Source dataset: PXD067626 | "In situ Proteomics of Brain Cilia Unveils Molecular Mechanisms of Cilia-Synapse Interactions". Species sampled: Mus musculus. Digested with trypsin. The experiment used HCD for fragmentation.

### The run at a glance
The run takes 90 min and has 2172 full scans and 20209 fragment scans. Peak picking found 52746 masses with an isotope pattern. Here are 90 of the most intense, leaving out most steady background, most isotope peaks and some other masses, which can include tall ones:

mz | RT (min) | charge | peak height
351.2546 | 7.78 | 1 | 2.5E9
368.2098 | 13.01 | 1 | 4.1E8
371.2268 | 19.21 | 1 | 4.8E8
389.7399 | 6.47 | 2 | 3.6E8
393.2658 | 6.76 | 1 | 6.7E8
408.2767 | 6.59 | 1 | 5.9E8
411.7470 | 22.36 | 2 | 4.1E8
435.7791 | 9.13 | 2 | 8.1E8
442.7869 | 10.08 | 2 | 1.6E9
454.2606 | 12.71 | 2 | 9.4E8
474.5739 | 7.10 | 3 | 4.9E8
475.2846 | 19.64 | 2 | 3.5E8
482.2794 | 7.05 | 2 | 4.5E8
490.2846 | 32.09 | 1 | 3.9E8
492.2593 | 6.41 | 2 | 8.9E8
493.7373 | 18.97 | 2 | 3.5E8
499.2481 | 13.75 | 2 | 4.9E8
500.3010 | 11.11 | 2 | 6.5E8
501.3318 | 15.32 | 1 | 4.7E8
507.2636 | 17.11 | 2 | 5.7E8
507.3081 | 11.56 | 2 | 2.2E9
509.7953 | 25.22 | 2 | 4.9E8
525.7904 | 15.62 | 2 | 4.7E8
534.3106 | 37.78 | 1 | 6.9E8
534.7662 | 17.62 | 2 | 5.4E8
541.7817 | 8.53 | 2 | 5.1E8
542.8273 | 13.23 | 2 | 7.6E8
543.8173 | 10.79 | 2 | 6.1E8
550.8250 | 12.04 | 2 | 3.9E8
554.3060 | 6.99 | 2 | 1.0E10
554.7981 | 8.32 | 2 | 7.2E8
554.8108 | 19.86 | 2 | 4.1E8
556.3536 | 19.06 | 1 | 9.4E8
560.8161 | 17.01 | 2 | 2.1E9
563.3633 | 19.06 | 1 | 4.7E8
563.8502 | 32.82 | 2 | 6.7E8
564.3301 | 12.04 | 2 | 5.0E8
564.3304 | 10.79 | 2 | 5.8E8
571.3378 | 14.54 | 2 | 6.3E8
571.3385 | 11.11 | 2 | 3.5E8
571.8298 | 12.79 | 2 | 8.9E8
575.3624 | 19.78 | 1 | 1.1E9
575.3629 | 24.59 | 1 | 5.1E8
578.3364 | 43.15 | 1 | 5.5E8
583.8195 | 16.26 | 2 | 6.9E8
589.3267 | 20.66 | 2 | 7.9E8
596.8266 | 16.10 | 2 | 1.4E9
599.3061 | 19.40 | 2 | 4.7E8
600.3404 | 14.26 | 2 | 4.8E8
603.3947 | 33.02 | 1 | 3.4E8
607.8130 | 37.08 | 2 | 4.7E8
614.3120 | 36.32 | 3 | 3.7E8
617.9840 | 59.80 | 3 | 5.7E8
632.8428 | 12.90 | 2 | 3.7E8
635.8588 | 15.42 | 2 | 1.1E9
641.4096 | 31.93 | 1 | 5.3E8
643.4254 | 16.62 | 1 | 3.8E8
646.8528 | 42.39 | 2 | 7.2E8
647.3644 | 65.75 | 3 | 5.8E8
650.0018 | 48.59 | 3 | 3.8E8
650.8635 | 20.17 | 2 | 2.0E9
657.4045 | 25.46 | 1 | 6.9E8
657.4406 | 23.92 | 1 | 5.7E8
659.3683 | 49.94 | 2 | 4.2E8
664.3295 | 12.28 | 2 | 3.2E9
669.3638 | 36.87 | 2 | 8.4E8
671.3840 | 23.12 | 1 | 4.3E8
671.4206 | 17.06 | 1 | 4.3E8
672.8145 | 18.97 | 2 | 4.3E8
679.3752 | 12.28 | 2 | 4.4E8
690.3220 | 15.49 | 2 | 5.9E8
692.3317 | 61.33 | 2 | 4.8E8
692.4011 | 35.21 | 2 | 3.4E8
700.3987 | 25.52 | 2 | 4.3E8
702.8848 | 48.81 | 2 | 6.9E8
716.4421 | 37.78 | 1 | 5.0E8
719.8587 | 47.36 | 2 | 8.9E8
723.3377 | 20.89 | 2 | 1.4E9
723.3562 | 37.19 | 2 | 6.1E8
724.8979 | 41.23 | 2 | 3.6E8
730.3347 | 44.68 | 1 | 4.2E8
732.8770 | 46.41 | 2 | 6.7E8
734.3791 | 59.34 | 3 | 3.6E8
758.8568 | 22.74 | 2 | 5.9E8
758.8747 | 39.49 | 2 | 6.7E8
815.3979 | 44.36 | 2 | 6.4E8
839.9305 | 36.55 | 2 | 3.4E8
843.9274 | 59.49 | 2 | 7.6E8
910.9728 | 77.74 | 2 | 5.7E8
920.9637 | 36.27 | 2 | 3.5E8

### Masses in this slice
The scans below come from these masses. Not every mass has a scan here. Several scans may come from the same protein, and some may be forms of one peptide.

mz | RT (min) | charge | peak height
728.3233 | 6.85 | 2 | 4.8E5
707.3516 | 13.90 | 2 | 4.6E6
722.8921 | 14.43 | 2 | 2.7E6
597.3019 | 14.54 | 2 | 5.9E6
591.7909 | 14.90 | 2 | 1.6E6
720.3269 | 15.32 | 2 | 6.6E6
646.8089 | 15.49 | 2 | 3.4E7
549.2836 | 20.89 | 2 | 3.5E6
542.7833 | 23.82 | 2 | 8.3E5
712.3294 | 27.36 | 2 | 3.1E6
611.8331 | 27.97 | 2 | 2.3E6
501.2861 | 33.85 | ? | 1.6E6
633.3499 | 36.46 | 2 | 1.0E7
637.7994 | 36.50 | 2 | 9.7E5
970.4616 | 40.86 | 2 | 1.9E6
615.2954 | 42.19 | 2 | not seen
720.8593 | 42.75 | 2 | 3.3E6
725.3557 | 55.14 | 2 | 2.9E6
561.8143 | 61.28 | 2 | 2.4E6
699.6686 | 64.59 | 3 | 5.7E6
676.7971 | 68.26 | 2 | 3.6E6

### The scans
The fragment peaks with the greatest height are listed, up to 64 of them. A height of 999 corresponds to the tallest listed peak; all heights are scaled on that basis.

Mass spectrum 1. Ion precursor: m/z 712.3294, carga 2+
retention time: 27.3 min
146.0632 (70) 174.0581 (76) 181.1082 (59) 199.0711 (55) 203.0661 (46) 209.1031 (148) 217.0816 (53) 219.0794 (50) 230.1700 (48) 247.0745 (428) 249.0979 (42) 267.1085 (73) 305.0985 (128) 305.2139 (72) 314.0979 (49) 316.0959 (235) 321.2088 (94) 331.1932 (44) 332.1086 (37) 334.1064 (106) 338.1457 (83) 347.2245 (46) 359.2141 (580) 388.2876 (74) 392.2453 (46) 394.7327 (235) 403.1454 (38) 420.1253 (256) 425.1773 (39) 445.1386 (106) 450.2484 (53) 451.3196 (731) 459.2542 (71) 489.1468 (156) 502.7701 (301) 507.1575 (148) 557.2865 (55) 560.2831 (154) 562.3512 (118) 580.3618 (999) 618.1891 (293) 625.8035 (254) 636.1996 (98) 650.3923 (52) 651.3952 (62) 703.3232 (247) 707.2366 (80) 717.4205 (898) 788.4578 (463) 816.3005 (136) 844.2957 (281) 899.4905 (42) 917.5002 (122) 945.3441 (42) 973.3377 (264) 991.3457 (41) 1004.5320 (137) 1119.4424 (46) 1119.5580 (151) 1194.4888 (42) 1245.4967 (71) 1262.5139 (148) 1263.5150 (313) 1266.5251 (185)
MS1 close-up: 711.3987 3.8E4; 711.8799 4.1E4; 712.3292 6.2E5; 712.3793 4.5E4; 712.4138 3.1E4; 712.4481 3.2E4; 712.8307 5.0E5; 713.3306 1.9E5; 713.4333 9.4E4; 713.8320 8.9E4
Candidate: (+42.01)-MMDSEAHEK(+304.21)
Certainty: 0.99
Competing matches: nothing close
Protein: Mitochondrial nicotinamide adenine dinucleotide transporter SLC25A51 (Slc25a51, Q5HZI9)
Peak assignments: 146.0632 [a1] | 174.0581 [b1] | 181.1082 [int(AH-CO)] | 199.0711 [int(SE-H2O)] | 203.0661 [int(DS)] | 209.1031 [int(AH)] | 217.0816 [int(SE)] | 219.0794 [int(MD-CO)] | 247.0745 [int(MD)] | 249.0979 [int(HE-H2O)] | 267.1085 [int(HE)] | 305.0985 [b2] | 305.2139 [whole tag] | 314.0979 [int(DSE-H2O)] | 316.0959 [int(MDS-H2O)] | 332.1086 [int(DSE)] | 334.1064 [int(MDS)] | 338.1457 [int(EAH)] | 394.7327 [y4++] | 403.1454 [int(DSEA)] | 420.1253 [b3] | 425.1773 [int(SEAH)] | 450.2484 [y5-H2O++] | 451.3196 [y1] | 459.2542 [y5++] | 489.1468 [b4-H2O] | 502.7701 [y6++] | 507.1575 [b4] | 560.2831 [y7++] | 562.3512 [y2-H2O] | 580.3618 [y2] | 618.1891 [b5-H2O] | 625.8035 [y8++] | 636.1996 [b5] | 703.3232 [precursor-H2O++] | 707.2366 [b6] | 717.4205 [y3] | 788.4578 [y4] | 816.3005 [a7] | 844.2957 [b7] | 899.4905 [y5-H2O] | 917.5002 [y5] | 945.3441 [a8] | 973.3377 [b8] | 1004.5320 [y6] | 1119.5580 [y7]

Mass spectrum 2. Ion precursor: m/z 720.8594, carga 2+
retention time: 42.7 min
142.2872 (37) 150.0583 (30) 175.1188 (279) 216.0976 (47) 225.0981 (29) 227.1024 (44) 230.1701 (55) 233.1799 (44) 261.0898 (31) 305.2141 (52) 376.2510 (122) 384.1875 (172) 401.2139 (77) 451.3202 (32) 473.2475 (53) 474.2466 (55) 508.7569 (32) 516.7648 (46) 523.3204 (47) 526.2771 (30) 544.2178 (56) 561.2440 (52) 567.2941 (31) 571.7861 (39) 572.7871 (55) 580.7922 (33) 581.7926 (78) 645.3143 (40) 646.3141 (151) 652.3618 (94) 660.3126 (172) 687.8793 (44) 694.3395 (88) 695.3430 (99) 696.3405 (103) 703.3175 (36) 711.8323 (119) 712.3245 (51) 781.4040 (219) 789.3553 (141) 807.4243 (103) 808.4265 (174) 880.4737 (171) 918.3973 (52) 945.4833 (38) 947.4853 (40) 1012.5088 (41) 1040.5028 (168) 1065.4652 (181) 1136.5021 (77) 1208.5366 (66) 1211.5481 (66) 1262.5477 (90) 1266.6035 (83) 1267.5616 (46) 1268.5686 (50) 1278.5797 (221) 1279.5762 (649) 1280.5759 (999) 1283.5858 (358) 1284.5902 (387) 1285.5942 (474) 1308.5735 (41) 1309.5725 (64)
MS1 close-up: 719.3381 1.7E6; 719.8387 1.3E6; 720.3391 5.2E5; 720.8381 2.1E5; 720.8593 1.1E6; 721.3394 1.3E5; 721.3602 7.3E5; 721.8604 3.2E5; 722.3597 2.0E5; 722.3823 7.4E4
Candidate: (+304.21)-AFEEVC(+57.02)PER
Certainty: 0.99
Competing matches: nothing close
Protein: AP-3 complex subunit beta-2 (Ap3b2, Q9JME5)
Peak assignments: 175.1188 [y1] | 305.2141 [whole tag] | 376.2510 [b1] | 384.1875 [y3-NH3] | 401.2139 [y3] | 523.3204 [b2] | 544.2178 [y4-NH3] | 561.2440 [y4] | 652.3618 [b3] | 660.3126 [y5] | 781.4040 [b4] | 789.3553 [y6] | 880.4737 [b5] | 918.3973 [y7] | 1012.5088 [a6] | 1040.5028 [b6] | 1065.4652 [y8] | 1266.6035 [b8]

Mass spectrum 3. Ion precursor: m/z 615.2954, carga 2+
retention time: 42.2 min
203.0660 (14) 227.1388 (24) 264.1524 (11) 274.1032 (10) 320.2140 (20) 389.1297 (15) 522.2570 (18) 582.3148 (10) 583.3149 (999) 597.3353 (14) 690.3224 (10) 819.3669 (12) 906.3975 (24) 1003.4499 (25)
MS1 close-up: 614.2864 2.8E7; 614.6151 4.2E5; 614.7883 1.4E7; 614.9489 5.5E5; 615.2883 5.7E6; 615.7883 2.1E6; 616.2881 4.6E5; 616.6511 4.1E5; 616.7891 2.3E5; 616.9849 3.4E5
Candidate: (+42.01)-ALPSESAEMPR
Certainty: 0.90
Competing matches: nothing close
Protein: AMP deaminase (Ampd3, A0A1L1SRX2)
Peak assignments: 227.1388 [b2] | 522.2570 [b5-H2O] | 690.3224 [y6] | 819.3669 [y7] | 906.3975 [y8] | 1003.4499 [y9]

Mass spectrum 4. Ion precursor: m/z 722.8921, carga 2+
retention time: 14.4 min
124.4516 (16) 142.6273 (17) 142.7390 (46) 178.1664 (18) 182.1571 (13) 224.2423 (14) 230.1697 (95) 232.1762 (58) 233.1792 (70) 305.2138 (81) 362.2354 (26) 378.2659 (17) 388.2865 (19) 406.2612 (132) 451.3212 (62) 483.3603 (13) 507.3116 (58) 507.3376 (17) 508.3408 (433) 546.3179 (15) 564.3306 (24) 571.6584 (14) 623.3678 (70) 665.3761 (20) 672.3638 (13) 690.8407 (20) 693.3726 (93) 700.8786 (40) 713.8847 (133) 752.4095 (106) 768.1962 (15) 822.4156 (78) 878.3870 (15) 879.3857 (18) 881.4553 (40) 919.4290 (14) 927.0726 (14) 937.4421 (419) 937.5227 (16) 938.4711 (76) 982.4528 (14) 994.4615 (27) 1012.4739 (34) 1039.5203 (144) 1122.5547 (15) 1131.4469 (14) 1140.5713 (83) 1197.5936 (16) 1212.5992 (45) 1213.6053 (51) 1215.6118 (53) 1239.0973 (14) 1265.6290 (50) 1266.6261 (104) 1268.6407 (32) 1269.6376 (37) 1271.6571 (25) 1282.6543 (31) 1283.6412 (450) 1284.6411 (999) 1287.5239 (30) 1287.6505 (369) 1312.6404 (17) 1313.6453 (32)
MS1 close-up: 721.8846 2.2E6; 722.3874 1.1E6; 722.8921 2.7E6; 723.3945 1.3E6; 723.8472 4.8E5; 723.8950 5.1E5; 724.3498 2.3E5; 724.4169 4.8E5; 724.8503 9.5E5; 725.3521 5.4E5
Candidate: (+304.21)-TTGEEN(+0.98)GK(+304.21)
Certainty: 0.99
Competing matches: nothing close
Protein: a variant or close relative of Dynamin-1-like protein (Dnm1l, Q8K1M6)
Peak assignments: 305.2138 [whole tag] | 378.2659 [a1] | 406.2612 [b1] | 451.3212 [y1] | 507.3116 [b2] | 508.3408 [y2] | 546.3179 [b3-H2O] | 564.3306 [b3] | 623.3678 [y3] | 665.3761 [a4] | 693.3726 [b4] | 713.8847 [precursor-H2O++] | 752.4095 [y4] | 822.4156 [b5] | 881.4553 [y5] | 919.4290 [b6-H2O] | 937.4421 [b6] | 938.4711 [y6] | 994.4615 [b7] | 1039.5203 [y7]

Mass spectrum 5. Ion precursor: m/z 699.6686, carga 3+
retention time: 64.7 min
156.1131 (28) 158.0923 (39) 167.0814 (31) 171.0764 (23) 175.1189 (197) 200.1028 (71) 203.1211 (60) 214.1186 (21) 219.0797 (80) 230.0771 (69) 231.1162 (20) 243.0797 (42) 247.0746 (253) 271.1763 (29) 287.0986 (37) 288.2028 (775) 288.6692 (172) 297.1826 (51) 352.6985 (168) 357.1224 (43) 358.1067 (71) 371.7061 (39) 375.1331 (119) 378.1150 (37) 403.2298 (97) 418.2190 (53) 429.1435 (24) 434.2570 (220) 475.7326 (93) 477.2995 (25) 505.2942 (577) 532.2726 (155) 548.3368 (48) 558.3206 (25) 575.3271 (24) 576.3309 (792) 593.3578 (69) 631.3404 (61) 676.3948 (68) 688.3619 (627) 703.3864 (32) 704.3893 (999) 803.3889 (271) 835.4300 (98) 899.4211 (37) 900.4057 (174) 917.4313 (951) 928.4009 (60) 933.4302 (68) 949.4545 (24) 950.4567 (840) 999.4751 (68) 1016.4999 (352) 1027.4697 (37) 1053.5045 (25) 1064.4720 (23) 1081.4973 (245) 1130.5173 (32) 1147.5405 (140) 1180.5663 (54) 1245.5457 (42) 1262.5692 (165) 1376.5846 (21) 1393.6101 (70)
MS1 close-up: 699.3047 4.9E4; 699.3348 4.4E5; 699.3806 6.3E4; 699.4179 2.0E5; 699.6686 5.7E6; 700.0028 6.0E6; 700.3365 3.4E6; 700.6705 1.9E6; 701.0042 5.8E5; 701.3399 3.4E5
Candidate: (+304.21)-EAAQMDMVNDGVEDLR
Certainty: 0.99
Competing matches: nothing close
Protein: Glutathione S-transferase P 1 (Gstp1, P19157)
Peak assignments: 158.0923 [y1-NH3] | 175.1189 [y1] | 200.1028 [int(AQ)] | 203.1211 [int(MV-CO)] | 214.1186 [int(VN)] | 219.0797 [int(MD-CO)] | 230.0771 [int(ND)] | 231.1162 [int(MV)] | 247.0746 [int(MD)] | 271.1763 [y2-NH3] | 287.0986 [int(NDG)] | 288.2028 [y2] | 375.1331 [int(QMD)] | 378.1150 [int(MDM)] | 403.2298 [y3] | 434.2570 [b1] | 477.2995 [a2] | 505.2942 [b2] | 532.2726 [y4] | 548.3368 [a3] | 558.3206 [b3-H2O] | 576.3309 [b3] | 631.3404 [y5] | 676.3948 [a4] | 688.3619 [y6] | 704.3893 [b4] | 803.3889 [y7] | 835.4300 [b5] | 899.4211 [y8-H2O] | 900.4057 [y8-NH3] | 917.4313 [y8] | 933.4302 [b6-NH3] | 950.4567 [b6] | 999.4751 [y9-NH3] | 1016.4999 [y9] | 1053.5045 [a7] | 1064.4720 [b7-NH3] | 1081.4973 [b7] | 1130.5173 [y10-NH3] | 1147.5405 [y10] | 1180.5663 [b8] | 1245.5457 [y11-NH3] | 1262.5692 [y11] | 1376.5846 [y12-NH3] | 1393.6101 [y12]

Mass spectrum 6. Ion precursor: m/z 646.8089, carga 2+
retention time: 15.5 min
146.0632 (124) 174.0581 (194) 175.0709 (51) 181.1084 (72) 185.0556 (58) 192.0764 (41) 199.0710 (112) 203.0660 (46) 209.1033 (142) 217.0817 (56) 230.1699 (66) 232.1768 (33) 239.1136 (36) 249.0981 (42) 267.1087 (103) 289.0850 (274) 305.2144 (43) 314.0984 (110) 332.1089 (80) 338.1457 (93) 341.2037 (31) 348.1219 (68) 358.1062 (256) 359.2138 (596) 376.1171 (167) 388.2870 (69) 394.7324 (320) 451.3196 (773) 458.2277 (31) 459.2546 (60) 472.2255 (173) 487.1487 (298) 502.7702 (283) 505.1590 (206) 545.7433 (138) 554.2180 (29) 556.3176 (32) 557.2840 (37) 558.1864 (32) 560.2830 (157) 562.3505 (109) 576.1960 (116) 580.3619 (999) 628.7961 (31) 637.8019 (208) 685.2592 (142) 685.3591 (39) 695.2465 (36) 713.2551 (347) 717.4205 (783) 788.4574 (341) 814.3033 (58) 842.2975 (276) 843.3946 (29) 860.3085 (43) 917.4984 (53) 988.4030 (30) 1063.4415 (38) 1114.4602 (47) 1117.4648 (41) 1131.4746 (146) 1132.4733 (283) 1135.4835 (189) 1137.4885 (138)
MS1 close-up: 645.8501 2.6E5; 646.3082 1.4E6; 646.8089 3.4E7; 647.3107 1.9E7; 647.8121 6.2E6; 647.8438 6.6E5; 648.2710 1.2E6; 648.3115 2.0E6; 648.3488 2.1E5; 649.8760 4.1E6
Compared with scan 1, this peptide measures about 131.04 Da lighter. Recurring here: scan 1's y2, y3, y4, y4++, y5, y5++, y6++ and y7++. Shifted by that mass: scan 1's b3 to 289.0850 (b2 here), b4 to 376.1171 (b3 here), b5 to 505.1590 (b4 here), b6 to 576.1960 (b5 here), b7 to 713.2551 (b6 here).
Candidate: (+42.01)-MDSEAHEK(+304.21)
Certainty: 0.99
Competing matches: nothing close
Protein: Mitochondrial nicotinamide adenine dinucleotide transporter SLC25A51 (Slc25a51, Q5HZI9)
Peak assignments: 146.0632 [a1] | 174.0581 [b1] | 175.0709 [int(DS-CO)] | 181.1084 [int(AH-CO)] | 185.0556 [int(DS-H2O)] | 199.0710 [int(SE-H2O)] | 203.0660 [int(DS)] | 209.1033 [int(AH)] | 217.0817 [int(SE)] | 239.1136 [int(HE-CO)] | 249.0981 [int(HE-H2O)] | 267.1087 [int(HE)] | 289.0850 [b2] | 305.2144 [whole tag] | 314.0984 [int(DSE-H2O)] | 332.1089 [int(DSE)] | 338.1457 [int(EAH)] | 348.1219 [a3] | 358.1062 [b3-H2O] | 376.1171 [b3] | 394.7324 [y4++] | 451.3196 [y1] | 459.2546 [y5++] | 487.1487 [b4-H2O] | 502.7702 [y6++] | 505.1590 [b4] | 558.1864 [b5-H2O] | 560.2830 [y7++] | 562.3505 [y2-H2O] | 576.1960 [b5] | 580.3619 [y2] | 637.8019 [precursor-H2O++] | 685.2592 [a6] | 695.2465 [b6-H2O] | 713.2551 [b6] | 717.4205 [y3] | 788.4574 [y4] | 814.3033 [a7] | 842.2975 [b7] | 917.4984 [y5]

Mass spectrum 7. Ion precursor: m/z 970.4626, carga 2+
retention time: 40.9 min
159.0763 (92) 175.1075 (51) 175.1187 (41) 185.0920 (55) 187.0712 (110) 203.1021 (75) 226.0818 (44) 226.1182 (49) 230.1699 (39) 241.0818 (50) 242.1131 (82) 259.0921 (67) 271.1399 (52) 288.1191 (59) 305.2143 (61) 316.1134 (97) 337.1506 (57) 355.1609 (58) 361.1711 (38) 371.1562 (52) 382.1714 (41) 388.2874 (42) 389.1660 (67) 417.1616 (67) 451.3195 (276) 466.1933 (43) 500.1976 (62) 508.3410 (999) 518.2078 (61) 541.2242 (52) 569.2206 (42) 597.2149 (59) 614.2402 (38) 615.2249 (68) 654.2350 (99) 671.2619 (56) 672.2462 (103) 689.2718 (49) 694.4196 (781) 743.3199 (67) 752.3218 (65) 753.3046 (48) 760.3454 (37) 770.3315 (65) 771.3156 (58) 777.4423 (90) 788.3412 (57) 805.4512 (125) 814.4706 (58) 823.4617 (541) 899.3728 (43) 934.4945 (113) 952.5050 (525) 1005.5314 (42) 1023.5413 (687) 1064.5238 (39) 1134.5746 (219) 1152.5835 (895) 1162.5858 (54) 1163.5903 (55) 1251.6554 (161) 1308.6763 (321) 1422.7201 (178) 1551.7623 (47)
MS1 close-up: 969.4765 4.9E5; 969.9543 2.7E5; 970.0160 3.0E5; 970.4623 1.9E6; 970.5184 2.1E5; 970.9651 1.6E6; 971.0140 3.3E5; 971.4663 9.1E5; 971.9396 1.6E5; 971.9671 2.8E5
Candidate: TTGEENGVEAEEWGK(+304.21)
Certainty: 0.99
Competing matches: nothing close
Protein: Dynamin-1-like protein (Dnm1l, Q8K1M6)
Peak assignments: 159.0763 [int(TG)] | 175.1075 [a2] | 185.0920 [b2-H2O] | 187.0712 [int(GE)] | 203.1021 [b2] | 241.0818 [int(EE-H2O)] | 242.1131 [b3-H2O] | 259.0921 [int(EE)] | 271.1399 [int(NGV)] | 288.1191 [int(TGE)] | 305.2143 [whole tag] | 316.1134 [int(GEE)] | 361.1711 [a4] | 371.1562 [b4-H2O] | 389.1660 [b4] | 417.1616 [int(TGEE)] | 451.3195 [y1] | 500.1976 [b5-H2O] | 508.3410 [y2] | 518.2078 [b5] | 614.2402 [b6-H2O] | 615.2249 [b6-NH3] | 671.2619 [b7-H2O] | 672.2462 [b7-NH3] | 689.2718 [b7] | 694.4196 [y3] | 760.3454 [a8] | 770.3315 [b8-H2O] | 771.3156 [b8-NH3] | 788.3412 [b8] | 805.4512 [y4-H2O] | 823.4617 [y4] | 899.3728 [b9-H2O] | 934.4945 [y5-H2O] | 952.5050 [y5] | 1005.5314 [y6-H2O] | 1023.5413 [y6] | 1134.5746 [y7-H2O] | 1152.5835 [y7] | 1251.6554 [y8] | 1308.6763 [y9] | 1422.7201 [y10] | 1551.7623 [y11]

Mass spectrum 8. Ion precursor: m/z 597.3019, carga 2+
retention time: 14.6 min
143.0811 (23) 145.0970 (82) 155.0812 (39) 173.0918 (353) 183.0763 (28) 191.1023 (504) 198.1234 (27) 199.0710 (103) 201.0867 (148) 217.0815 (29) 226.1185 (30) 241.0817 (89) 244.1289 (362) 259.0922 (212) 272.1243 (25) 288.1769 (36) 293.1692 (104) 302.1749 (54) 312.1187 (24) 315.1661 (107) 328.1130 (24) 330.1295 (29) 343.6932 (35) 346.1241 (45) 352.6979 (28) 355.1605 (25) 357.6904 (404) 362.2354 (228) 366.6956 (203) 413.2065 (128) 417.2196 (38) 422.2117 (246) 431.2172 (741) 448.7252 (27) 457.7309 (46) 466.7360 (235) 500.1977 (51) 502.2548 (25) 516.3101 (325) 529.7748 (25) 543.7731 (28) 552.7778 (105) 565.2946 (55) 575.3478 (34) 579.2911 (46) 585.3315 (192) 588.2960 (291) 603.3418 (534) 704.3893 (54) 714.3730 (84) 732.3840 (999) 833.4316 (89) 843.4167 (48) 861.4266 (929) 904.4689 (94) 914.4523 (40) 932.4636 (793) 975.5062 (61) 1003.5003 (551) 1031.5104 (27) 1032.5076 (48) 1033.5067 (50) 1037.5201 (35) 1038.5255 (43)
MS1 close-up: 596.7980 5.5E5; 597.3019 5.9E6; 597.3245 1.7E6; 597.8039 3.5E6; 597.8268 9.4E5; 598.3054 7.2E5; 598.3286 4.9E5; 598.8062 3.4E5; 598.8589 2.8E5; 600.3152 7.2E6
Candidate: (+304.21)-GPGSEEAATA
Certainty: 0.99
Competing matches: nothing close
Protein: AP-3 complex subunit beta-2 (Ap3b2, Q9JME5)
Peak assignments: 143.0811 [int(AA)] | 155.0812 [int(PG)] | 173.0918 [y2-H2O] | 183.0763 [int(EA-H2O)] | 191.1023 [y2] | 199.0710 [int(SE-H2O)] | 201.0867 [int(EA)] | 217.0815 [int(SE)] | 241.0817 [int(EE-H2O)] | 244.1289 [y3-H2O] | 259.0922 [int(EE)] | 272.1243 [int(EAA)] | 312.1187 [int(EEA-H2O)] | 315.1661 [y4-H2O] | 328.1130 [int(SEE-H2O)] | 330.1295 [int(EEA)] | 346.1241 [int(SEE)] | 362.2354 [b1] | 500.1977 [int(PGSEE)] | 516.3101 [b3] | 575.3478 [a4] | 585.3315 [b4-H2O] | 588.2960 [precursor-H2O++] | 603.3418 [b4] | 704.3893 [a5] | 714.3730 [b5-H2O] | 732.3840 [b5] | 833.4316 [a6] | 843.4167 [b6-H2O] | 861.4266 [b6] | 904.4689 [a7] | 914.4523 [b7-H2O] | 932.4636 [b7] | 975.5062 [a8] | 1003.5003 [b8]

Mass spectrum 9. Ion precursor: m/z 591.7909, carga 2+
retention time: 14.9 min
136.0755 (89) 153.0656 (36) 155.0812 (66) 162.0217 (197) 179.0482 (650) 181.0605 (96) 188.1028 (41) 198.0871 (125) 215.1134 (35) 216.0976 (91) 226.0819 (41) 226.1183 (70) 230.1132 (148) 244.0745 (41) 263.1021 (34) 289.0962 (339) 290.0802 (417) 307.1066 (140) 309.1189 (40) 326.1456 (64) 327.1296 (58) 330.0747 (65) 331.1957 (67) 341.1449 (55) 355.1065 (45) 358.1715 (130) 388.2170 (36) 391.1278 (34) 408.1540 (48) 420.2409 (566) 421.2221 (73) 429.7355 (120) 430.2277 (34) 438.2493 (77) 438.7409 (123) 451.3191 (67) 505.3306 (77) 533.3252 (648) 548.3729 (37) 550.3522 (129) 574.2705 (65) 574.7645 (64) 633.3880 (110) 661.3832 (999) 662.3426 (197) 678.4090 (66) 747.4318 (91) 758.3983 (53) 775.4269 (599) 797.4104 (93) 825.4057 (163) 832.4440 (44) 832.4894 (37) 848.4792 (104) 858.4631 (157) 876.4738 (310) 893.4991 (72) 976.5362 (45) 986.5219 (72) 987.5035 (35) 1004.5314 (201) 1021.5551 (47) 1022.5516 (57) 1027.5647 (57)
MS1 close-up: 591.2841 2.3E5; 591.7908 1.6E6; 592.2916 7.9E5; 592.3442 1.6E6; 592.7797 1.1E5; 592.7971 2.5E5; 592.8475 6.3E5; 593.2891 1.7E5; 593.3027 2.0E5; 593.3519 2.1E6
Candidate: (+304.21)-DIQNTQC(+57.02)
Certainty: 0.99
Competing matches: nothing close
Protein: Staphylococcal nuclease domain-containing protein 1 (Snd1, Q78PY7)
Peak assignments: 179.0482 [y1] | 188.1028 [int(NT-CO)] | 198.0871 [int(NT-H2O)] | 216.0976 [int(NT)] | 230.1132 [int(TQ)] | 289.0962 [y2-H2O] | 290.0802 [y2-NH3] | 307.1066 [y2] | 391.1278 [y3-NH3] | 408.1540 [y3] | 420.2409 [b1] | 505.3306 [a2] | 533.3252 [b2] | 633.3880 [a3] | 661.3832 [b3] | 747.4318 [a4] | 758.3983 [b4-NH3] | 775.4269 [b4] | 848.4792 [a5] | 858.4631 [b5-H2O] | 876.4738 [b5] | 976.5362 [a6] | 986.5219 [b6-H2O] | 987.5035 [b6-NH3] | 1004.5314 [b6]

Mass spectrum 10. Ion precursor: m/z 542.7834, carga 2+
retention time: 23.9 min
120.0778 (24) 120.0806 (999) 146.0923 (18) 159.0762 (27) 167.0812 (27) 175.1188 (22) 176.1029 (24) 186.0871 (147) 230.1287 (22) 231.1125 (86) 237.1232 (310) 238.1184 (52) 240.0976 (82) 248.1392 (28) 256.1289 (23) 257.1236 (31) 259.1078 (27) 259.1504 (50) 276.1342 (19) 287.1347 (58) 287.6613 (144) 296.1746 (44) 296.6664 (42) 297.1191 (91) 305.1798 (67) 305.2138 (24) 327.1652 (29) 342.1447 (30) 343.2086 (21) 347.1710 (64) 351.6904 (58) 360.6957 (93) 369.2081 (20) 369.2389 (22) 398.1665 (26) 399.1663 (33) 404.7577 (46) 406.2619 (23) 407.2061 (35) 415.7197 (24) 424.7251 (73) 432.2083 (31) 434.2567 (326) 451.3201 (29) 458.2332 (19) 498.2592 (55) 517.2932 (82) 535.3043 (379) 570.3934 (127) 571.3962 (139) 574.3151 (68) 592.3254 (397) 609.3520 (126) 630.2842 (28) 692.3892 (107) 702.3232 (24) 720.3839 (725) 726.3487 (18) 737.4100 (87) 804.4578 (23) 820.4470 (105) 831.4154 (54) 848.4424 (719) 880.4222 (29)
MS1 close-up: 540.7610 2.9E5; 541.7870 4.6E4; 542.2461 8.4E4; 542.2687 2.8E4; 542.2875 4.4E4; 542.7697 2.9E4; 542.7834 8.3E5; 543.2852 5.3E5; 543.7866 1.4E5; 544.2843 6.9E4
Candidate: (+304.21)-ETGQQFA
Certainty: 0.95
Competing matches: nothing close
Protein: Peripheral plasma membrane protein CASK (Cask, O70589)
Peak assignments: 120.0806 [imm(F)] | 159.0762 [int(TG)] | 186.0871 [int(GQ)] | 237.1232 [y2] | 248.1392 [int(QF-CO)] | 257.1236 [int(QQ)] | 276.1342 [int(QF)] | 287.1347 [int(TGQ)] | 305.2138 [whole tag] | 347.1710 [y3-H2O] | 406.2619 [a1] | 434.2567 [b1] | 517.2932 [b2-H2O] | 535.3043 [b2] | 574.3151 [b3-H2O] | 592.3254 [b3] | 692.3892 [a4] | 720.3839 [b4] | 820.4470 [a5] | 831.4154 [b5-NH3] | 848.4424 [b5]

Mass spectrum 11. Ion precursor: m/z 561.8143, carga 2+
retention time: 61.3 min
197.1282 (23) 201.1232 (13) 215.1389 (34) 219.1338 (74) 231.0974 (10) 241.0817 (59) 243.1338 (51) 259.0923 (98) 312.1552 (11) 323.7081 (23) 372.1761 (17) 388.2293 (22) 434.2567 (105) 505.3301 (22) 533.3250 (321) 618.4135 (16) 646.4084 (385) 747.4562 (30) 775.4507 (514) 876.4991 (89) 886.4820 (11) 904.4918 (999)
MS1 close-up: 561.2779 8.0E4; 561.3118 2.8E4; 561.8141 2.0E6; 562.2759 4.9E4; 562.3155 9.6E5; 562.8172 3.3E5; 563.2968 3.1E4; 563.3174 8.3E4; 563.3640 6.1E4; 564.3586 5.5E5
Candidate: (+304.21)-EVLEEIS
Certainty: 0.98
Competing matches: nothing close
Protein: Peripheral plasma membrane protein CASK (Cask, O70589) (or a close relative)
Peak assignments: 201.1232 [y2-H2O] | 215.1389 [int(LE-CO)] | 219.1338 [y2] | 231.0974 [int(EE-CO)] | 241.0817 [int(EE-H2O)] | 243.1338 [int(LE)] | 259.0923 [int(EE)] | 372.1761 [int(LEE)] | 434.2567 [b1] | 505.3301 [a2] | 533.3250 [b2] | 618.4135 [a3] | 646.4084 [b3] | 747.4562 [a4] | 775.4507 [b4] | 876.4991 [a5] | 886.4820 [b5-H2O] | 904.4918 [b5]

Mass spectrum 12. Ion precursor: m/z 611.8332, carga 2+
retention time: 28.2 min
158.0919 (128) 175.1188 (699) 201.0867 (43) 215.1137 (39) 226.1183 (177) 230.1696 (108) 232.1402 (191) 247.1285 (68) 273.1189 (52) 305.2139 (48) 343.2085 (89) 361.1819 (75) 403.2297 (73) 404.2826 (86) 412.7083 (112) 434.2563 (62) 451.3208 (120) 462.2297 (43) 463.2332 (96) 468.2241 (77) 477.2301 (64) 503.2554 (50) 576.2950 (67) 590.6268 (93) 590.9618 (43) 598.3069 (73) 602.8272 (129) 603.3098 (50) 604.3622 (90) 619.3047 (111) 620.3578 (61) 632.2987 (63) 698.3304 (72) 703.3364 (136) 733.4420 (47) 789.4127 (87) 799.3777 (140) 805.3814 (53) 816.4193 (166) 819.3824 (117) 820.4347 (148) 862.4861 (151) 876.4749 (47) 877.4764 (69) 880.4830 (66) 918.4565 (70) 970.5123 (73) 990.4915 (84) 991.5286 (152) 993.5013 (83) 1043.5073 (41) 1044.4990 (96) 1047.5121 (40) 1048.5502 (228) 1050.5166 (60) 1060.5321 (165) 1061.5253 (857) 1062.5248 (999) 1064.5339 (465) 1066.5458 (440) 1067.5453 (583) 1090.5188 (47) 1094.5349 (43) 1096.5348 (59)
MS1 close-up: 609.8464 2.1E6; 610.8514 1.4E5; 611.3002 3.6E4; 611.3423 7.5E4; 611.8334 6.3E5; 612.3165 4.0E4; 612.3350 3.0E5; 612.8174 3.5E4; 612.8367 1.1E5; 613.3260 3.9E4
Candidate: (+304.21)-EVSLEEGR
Certainty: 0.85
Competing matches: (+304.21)-VLESEEGR [0.10]
Protein: GTP-binding protein REM 2 (Rem2, Q8VEL9)
Peak assignments (first sequence): 158.0919 [y1-NH3] | 175.1188 [y1] | 215.1137 [y2-NH3] | 232.1402 [y2] | 305.2139 [whole tag] | 361.1819 [y3] | 434.2563 [b1] | 602.8272 [precursor-H2O++] | 603.3098 [y5] | 620.3578 [b3] | 733.4420 [b4] | 789.4127 [y7] | 862.4861 [b5] | 991.5286 [b6] | 1048.5502 [b7]

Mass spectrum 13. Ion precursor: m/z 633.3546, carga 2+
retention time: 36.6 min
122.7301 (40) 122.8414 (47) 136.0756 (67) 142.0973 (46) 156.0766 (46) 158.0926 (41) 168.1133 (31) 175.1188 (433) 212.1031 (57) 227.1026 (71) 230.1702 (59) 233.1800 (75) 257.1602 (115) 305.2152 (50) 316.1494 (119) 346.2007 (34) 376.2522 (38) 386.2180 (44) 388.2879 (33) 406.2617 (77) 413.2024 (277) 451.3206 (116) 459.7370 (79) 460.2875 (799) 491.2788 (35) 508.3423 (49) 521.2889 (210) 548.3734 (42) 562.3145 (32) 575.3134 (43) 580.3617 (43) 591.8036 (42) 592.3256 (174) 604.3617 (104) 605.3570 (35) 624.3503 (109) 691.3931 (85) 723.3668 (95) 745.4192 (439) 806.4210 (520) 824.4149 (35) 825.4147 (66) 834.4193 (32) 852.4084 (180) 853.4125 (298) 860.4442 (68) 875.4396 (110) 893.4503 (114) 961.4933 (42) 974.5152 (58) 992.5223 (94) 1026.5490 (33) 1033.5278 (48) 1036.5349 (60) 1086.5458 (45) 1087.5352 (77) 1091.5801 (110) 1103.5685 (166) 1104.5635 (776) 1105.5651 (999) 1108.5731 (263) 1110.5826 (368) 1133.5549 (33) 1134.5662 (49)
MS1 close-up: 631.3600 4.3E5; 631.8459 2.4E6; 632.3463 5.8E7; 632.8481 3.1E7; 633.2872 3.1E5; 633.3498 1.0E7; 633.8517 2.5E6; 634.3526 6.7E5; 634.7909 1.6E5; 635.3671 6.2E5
Candidate: (+304.21)-TDAVDSVVR
Certainty: 0.99
Competing matches: nothing close
Protein: Staphylococcal nuclease domain-containing protein 1 (Snd1, Q78PY7)
Peak assignments: 158.0926 [y1-NH3] | 175.1188 [y1] | 257.1602 [y2-NH3] | 305.2152 [whole tag] | 406.2617 [b1] | 460.2875 [y4] | 521.2889 [b2] | 575.3134 [y5] | 592.3256 [b3] | 624.3503 [precursor-H2O++] | 691.3931 [b4] | 745.4192 [y7] | 806.4210 [b5] | 860.4442 [y8] | 875.4396 [b6-H2O] | 893.4503 [b6] | 974.5152 [b7-H2O] | 992.5223 [b7] | 1091.5801 [b8]

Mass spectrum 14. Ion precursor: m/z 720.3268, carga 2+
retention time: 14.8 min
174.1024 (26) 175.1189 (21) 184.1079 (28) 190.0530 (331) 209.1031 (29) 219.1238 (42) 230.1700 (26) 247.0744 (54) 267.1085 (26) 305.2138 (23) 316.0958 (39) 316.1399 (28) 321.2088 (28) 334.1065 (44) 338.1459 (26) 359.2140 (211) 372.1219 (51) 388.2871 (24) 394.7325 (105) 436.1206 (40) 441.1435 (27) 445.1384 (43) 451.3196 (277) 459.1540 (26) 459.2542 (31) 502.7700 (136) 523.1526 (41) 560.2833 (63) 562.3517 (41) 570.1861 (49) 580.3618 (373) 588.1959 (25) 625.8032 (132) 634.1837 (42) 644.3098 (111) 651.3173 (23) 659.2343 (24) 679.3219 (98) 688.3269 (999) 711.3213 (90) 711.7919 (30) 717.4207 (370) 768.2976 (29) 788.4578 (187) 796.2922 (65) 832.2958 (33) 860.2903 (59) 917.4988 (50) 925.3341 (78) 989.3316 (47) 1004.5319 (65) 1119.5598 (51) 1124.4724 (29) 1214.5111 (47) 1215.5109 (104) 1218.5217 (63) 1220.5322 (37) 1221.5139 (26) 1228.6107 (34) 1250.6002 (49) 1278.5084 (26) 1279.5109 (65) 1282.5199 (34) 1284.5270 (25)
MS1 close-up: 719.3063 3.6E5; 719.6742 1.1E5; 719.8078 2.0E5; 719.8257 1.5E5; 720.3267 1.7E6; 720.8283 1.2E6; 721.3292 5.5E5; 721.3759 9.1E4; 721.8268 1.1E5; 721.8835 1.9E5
Relative to scan 1, this peptide measures about 15.99 Da heavier. The peaks in common include scan 1's y4++, y5, y5++, y6, y6++, y7, y7++ and y8++. Shifted by that mass: scan 1's b1 to 190.0530, b3 to 436.1206, b4 to 523.1526, b7 to 860.2903, b8 to 989.3316.
Candidate: (+42.01)-M(+15.99)MDSEAHEK(+304.21)
Certainty: 0.99
Competing matches: nothing close
Protein: Mitochondrial nicotinamide adenine dinucleotide transporter SLC25A51 (Slc25a51, Q5HZI9)
Peak assignments: 190.0530 [b1] | 209.1031 [int(AH)] | 247.0744 [int(MD)] | 267.1085 [int(HE)] | 305.2138 [whole tag] | 316.0958 [int(MDS-H2O)] | 334.1065 [int(MDS)] | 338.1459 [int(EAH)] | 372.1219 [b3-CH4SO] | 394.7325 [y4++] | 436.1206 [b3] | 451.3196 [y1] | 459.1540 [b4-CH4SO] | 459.2542 [y5++] | 502.7700 [y6++] | 523.1526 [b4] | 560.2833 [y7++] | 562.3517 [y2-H2O] | 580.3618 [y2] | 588.1959 [b5-CH4SO] | 625.8032 [y8++] | 634.1837 [b5-H2O] | 659.2343 [b6-CH4SO] | 688.3269 [precursor-CH4SO++] | 711.3213 [precursor-H2O++] | 717.4207 [y3] | 788.4578 [y4] | 796.2922 [b7-CH4SO] | 832.2958 [a7] | 860.2903 [b7] | 917.4988 [y5] | 925.3341 [b8-CH4SO] | 989.3316 [b8] | 1004.5319 [y6] | 1119.5598 [y7] | 1250.6002 [y8]

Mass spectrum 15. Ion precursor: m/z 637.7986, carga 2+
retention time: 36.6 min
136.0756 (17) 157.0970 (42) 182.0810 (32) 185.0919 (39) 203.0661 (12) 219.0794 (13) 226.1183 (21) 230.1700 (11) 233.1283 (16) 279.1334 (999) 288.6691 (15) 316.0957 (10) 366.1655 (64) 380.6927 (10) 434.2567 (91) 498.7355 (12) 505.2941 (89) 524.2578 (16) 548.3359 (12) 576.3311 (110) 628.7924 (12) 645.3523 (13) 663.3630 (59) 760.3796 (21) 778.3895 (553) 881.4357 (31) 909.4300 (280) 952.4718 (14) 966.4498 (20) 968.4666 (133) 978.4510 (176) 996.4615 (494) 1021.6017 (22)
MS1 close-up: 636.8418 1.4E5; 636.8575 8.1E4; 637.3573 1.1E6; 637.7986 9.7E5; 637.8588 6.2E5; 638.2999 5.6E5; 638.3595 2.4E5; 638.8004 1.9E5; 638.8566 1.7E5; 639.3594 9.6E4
Candidate: (+304.21)-EAASDMSPY
Certainty: 0.99
Competing matches: nothing close
Protein: AP-3 complex subunit beta-2 (Ap3b2, Q9JME5)
Peak assignments: 136.0756 [imm(Y)] | 157.0970 [int(SP-CO)] | 182.0810 [y1] | 185.0919 [int(SP)] | 203.0661 [int(SD)] | 219.0794 [int(MS)] | 279.1334 [y2] | 366.1655 [y3] | 434.2567 [b1] | 505.2941 [b2] | 548.3359 [a3] | 576.3311 [b3] | 628.7924 [precursor-H2O++] | 645.3523 [b4-H2O] | 663.3630 [b4] | 760.3796 [b5-H2O] | 778.3895 [b5] | 881.4357 [a6] | 909.4300 [b6] | 968.4666 [a7] | 978.4510 [b7-H2O] | 996.4615 [b7]

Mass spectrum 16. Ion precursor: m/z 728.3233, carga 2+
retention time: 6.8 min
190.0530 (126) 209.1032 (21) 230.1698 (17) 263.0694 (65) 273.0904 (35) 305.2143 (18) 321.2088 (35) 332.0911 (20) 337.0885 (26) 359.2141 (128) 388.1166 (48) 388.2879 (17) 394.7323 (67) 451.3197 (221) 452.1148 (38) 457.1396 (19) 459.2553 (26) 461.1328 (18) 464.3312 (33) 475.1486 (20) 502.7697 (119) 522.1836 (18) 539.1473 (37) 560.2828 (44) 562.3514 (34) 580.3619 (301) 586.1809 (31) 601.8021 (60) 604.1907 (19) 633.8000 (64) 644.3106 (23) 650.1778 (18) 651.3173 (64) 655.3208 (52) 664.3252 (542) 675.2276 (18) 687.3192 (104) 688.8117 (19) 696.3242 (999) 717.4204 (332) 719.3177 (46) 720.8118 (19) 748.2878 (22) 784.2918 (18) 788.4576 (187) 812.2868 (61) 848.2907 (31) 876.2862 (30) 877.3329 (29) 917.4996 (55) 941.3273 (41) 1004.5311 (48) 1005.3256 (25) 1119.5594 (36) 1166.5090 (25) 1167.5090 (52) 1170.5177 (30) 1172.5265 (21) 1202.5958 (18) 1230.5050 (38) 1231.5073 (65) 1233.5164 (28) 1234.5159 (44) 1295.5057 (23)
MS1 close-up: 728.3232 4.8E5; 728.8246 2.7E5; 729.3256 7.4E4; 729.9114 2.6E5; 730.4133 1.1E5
Against scan 14, the neutral mass is about 15.99 Da heavier. Shared peaks include that scan's y4, y4++, y5, y5++, y6, y6++, y7 and y7++. Moved by the same mass, divided by the ion's charge: scan 14's b3 to 452.1148, b4 to 539.1473, b7 to 876.2862, b8 to 1005.3256, y8++ to 633.8000.
Candidate: (+42.01)-M(+15.99)M(+15.99)DSEAHEK(+304.21)
Certainty: 0.99
Competing matches: nothing close
Protein: Mitochondrial nicotinamide adenine dinucleotide transporter SLC25A51 (Slc25a51, Q5HZI9)
Peak assignments: 190.0530 [b1] | 273.0904 [b2-CH4SO] | 305.2143 [whole tag] | 337.0885 [b2] | 388.1166 [b3-CH4SO] | 394.7323 [y4++] | 451.3197 [y1] | 452.1148 [b3] | 459.2553 [y5++] | 475.1486 [b4-CH4SO] | 502.7697 [y6++] | 539.1473 [b4] | 560.2828 [y7++] | 562.3514 [y2-H2O] | 580.3619 [y2] | 601.8021 [y8-CH4SO++] | 604.1907 [b5-CH4SO] | 633.8000 [y8++] | 650.1778 [b5-H2O] | 675.2276 [b6-CH4SO] | 696.3242 [precursor-CH4SO++] | 717.4204 [y3] | 719.3177 [precursor-H2O++] | 788.4576 [y4] | 812.2868 [b7-CH4SO] | 848.2907 [a7] | 876.2862 [b7] | 917.4996 [y5] | 941.3273 [b8-CH4SO] | 1004.5311 [y6] | 1005.3256 [b8] | 1119.5594 [y7] | 1202.5958 [y8-CH4SO]

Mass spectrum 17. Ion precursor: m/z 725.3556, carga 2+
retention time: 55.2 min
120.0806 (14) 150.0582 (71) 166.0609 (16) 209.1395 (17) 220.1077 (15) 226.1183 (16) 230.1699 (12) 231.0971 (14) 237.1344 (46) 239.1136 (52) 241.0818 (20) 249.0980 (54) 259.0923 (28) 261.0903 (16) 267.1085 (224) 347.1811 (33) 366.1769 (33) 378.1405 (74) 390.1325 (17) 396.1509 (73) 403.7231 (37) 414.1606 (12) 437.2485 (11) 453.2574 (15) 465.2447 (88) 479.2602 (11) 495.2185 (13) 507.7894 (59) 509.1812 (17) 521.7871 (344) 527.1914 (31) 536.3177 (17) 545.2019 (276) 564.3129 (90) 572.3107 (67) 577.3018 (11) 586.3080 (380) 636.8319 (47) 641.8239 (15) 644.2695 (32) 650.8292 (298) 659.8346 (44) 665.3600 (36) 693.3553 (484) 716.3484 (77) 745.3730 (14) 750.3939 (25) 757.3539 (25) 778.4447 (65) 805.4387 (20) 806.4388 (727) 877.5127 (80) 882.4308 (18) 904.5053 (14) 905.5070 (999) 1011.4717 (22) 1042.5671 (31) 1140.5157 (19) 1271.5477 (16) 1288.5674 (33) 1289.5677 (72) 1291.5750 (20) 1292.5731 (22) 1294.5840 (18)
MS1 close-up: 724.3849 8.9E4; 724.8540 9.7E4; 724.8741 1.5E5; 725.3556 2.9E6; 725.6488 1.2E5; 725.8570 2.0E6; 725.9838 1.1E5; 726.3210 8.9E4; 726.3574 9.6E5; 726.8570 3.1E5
Candidate: (+304.21)-C(+57.02)VELVHEEM
Certainty: 0.99
Competing matches: nothing close
Protein: Dynamin-1-like protein (Dnm1l, Q8K1M6)
Peak assignments: 150.0582 [y1] | 209.1395 [int(VH-CO)] | 231.0971 [int(EE-CO)] | 237.1344 [int(VH)] | 239.1136 [int(HE-CO)] | 241.0818 [int(EE-H2O)] | 249.0980 [int(HE-H2O)] | 259.0923 [int(EE)] | 261.0903 [y2-H2O] | 267.1085 [int(HE)] | 366.1769 [int(VHE)] | 378.1405 [int(HEE-H2O)] | 390.1325 [y3-H2O] | 396.1509 [int(HEE)] | 437.2485 [a1] | 465.2447 [b1] | 479.2602 [int(ELVH)] | 495.2185 [int(VHEE)] | 521.7871 [b6++] | 527.1914 [y4-H2O] | 536.3177 [a2] | 545.2019 [y4] | 564.3129 [b2] | 577.3018 [b7-H2O++] | 586.3080 [b7++] | 641.8239 [b8-H2O++] | 644.2695 [y5] | 650.8292 [b8++] | 665.3600 [a3] | 693.3553 [b3] | 716.3484 [precursor-H2O++] | 757.3539 [y6] | 778.4447 [a4] | 806.4388 [b4] | 877.5127 [a5] | 905.5070 [b5] | 1042.5671 [b6]

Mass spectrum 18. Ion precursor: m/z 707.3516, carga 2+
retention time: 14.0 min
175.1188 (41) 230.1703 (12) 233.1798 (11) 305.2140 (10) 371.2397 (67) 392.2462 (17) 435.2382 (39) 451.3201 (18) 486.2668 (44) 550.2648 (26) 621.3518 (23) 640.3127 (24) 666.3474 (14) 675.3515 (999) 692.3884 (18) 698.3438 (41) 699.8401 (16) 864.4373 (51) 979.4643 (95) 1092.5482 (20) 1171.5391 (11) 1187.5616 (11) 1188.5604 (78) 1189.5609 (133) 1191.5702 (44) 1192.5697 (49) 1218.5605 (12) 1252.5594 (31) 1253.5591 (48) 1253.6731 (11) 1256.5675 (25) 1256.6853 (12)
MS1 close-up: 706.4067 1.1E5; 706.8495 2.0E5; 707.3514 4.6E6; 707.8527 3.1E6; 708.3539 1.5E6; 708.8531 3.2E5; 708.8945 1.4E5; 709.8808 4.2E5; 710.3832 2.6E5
Candidate: (+304.21)-STQAGDDLM(+15.99)R
Certainty: 0.99
Competing matches: nothing close
Protein: Growth arrest-specific protein 7 (Gas7, Q60780)
Peak assignments: 175.1188 [y1] | 305.2140 [whole tag] | 371.2397 [y3-CH4SO] | 392.2462 [b1] | 435.2382 [y3] | 486.2668 [y4-CH4SO] | 550.2648 [y4] | 621.3518 [b3] | 675.3515 [precursor-CH4SO++] | 692.3884 [b4] | 698.3438 [precursor-H2O++] | 864.4373 [b6] | 979.4643 [b7] | 1092.5482 [b8]

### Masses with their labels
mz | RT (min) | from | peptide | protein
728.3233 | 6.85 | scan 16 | (+42.01)-M(+15.99)M(+15.99)DSEAHEK(+304.21) | Slc25a51
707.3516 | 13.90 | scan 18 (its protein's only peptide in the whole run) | (+304.21)-STQAGDDLM(+15.99)R | Gas7 (rests on one peptide)
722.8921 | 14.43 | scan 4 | (+304.21)-TTGEEN(+0.98)GK(+304.21) | a variant or close relative of Dnm1l
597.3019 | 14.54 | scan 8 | (+304.21)-GPGSEEAATA | Ap3b2
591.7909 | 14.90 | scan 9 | (+304.21)-DIQNTQC(+57.02) | Snd1
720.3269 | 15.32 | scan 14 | (+42.01)-M(+15.99)MDSEAHEK(+304.21) | Slc25a51
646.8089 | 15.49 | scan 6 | (+42.01)-MDSEAHEK(+304.21) | Slc25a51
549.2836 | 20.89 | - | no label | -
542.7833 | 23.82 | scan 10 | (+304.21)-ETGQQFA | Cask
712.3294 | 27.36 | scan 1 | (+42.01)-MMDSEAHEK(+304.21) | Slc25a51
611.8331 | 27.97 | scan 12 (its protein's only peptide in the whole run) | (+304.21)-EVSLEEGR | Rem2 (rests on one peptide)
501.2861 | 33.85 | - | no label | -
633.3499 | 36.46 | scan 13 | (+304.21)-TDAVDSVVR | Snd1
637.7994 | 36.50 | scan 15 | (+304.21)-EAASDMSPY | Ap3b2
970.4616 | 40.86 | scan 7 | TTGEENGVEAEEWGK(+304.21) | Dnm1l
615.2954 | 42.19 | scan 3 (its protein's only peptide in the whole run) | (+42.01)-ALPSESAEMPR | Ampd3 (rests on one peptide)
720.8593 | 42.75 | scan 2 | (+304.21)-AFEEVC(+57.02)PER | Ap3b2
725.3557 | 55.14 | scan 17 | (+304.21)-C(+57.02)VELVHEEM | Dnm1l
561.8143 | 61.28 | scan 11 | (+304.21)-EVLEEIS | Cask (or a close relative)
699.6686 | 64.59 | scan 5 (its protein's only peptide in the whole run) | (+304.21)-EAAQMDMVNDGVEDLR | Gstp1 (rests on one peptide)
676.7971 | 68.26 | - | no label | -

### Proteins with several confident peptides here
- Scans 1, 6, 14 and 16: 2 peptides of Mitochondrial nicotinamide adenine dinucleotide transporter SLC25A51 (Slc25a51, Q5HZI9). These scans cover residues 1-9 of its 298 residues.
- Scans 2, 8 and 15: 3 peptides of AP-3 complex subunit beta-2 (Ap3b2, Q9JME5). These scans cover residues 152-160, 205-213 and 279-288 of its 1082 residues.
- Scans 4, 7 and 17: 3 peptides of Dynamin-1-like protein (Dnm1l, Q8K1M6) or of its close relatives.
- Scans 9 and 13: 2 peptides of Staphylococcal nuclease domain-containing protein 1 (Snd1, Q78PY7). These scans cover residues 811-826 of its 910 residues.
- Scans 10 and 11: 2 peptides of Peripheral plasma membrane protein CASK (Cask, O70589). These scans cover residues 33-39 and 411-417 of its 926 residues. 1 of the peptides could also come from a close relative.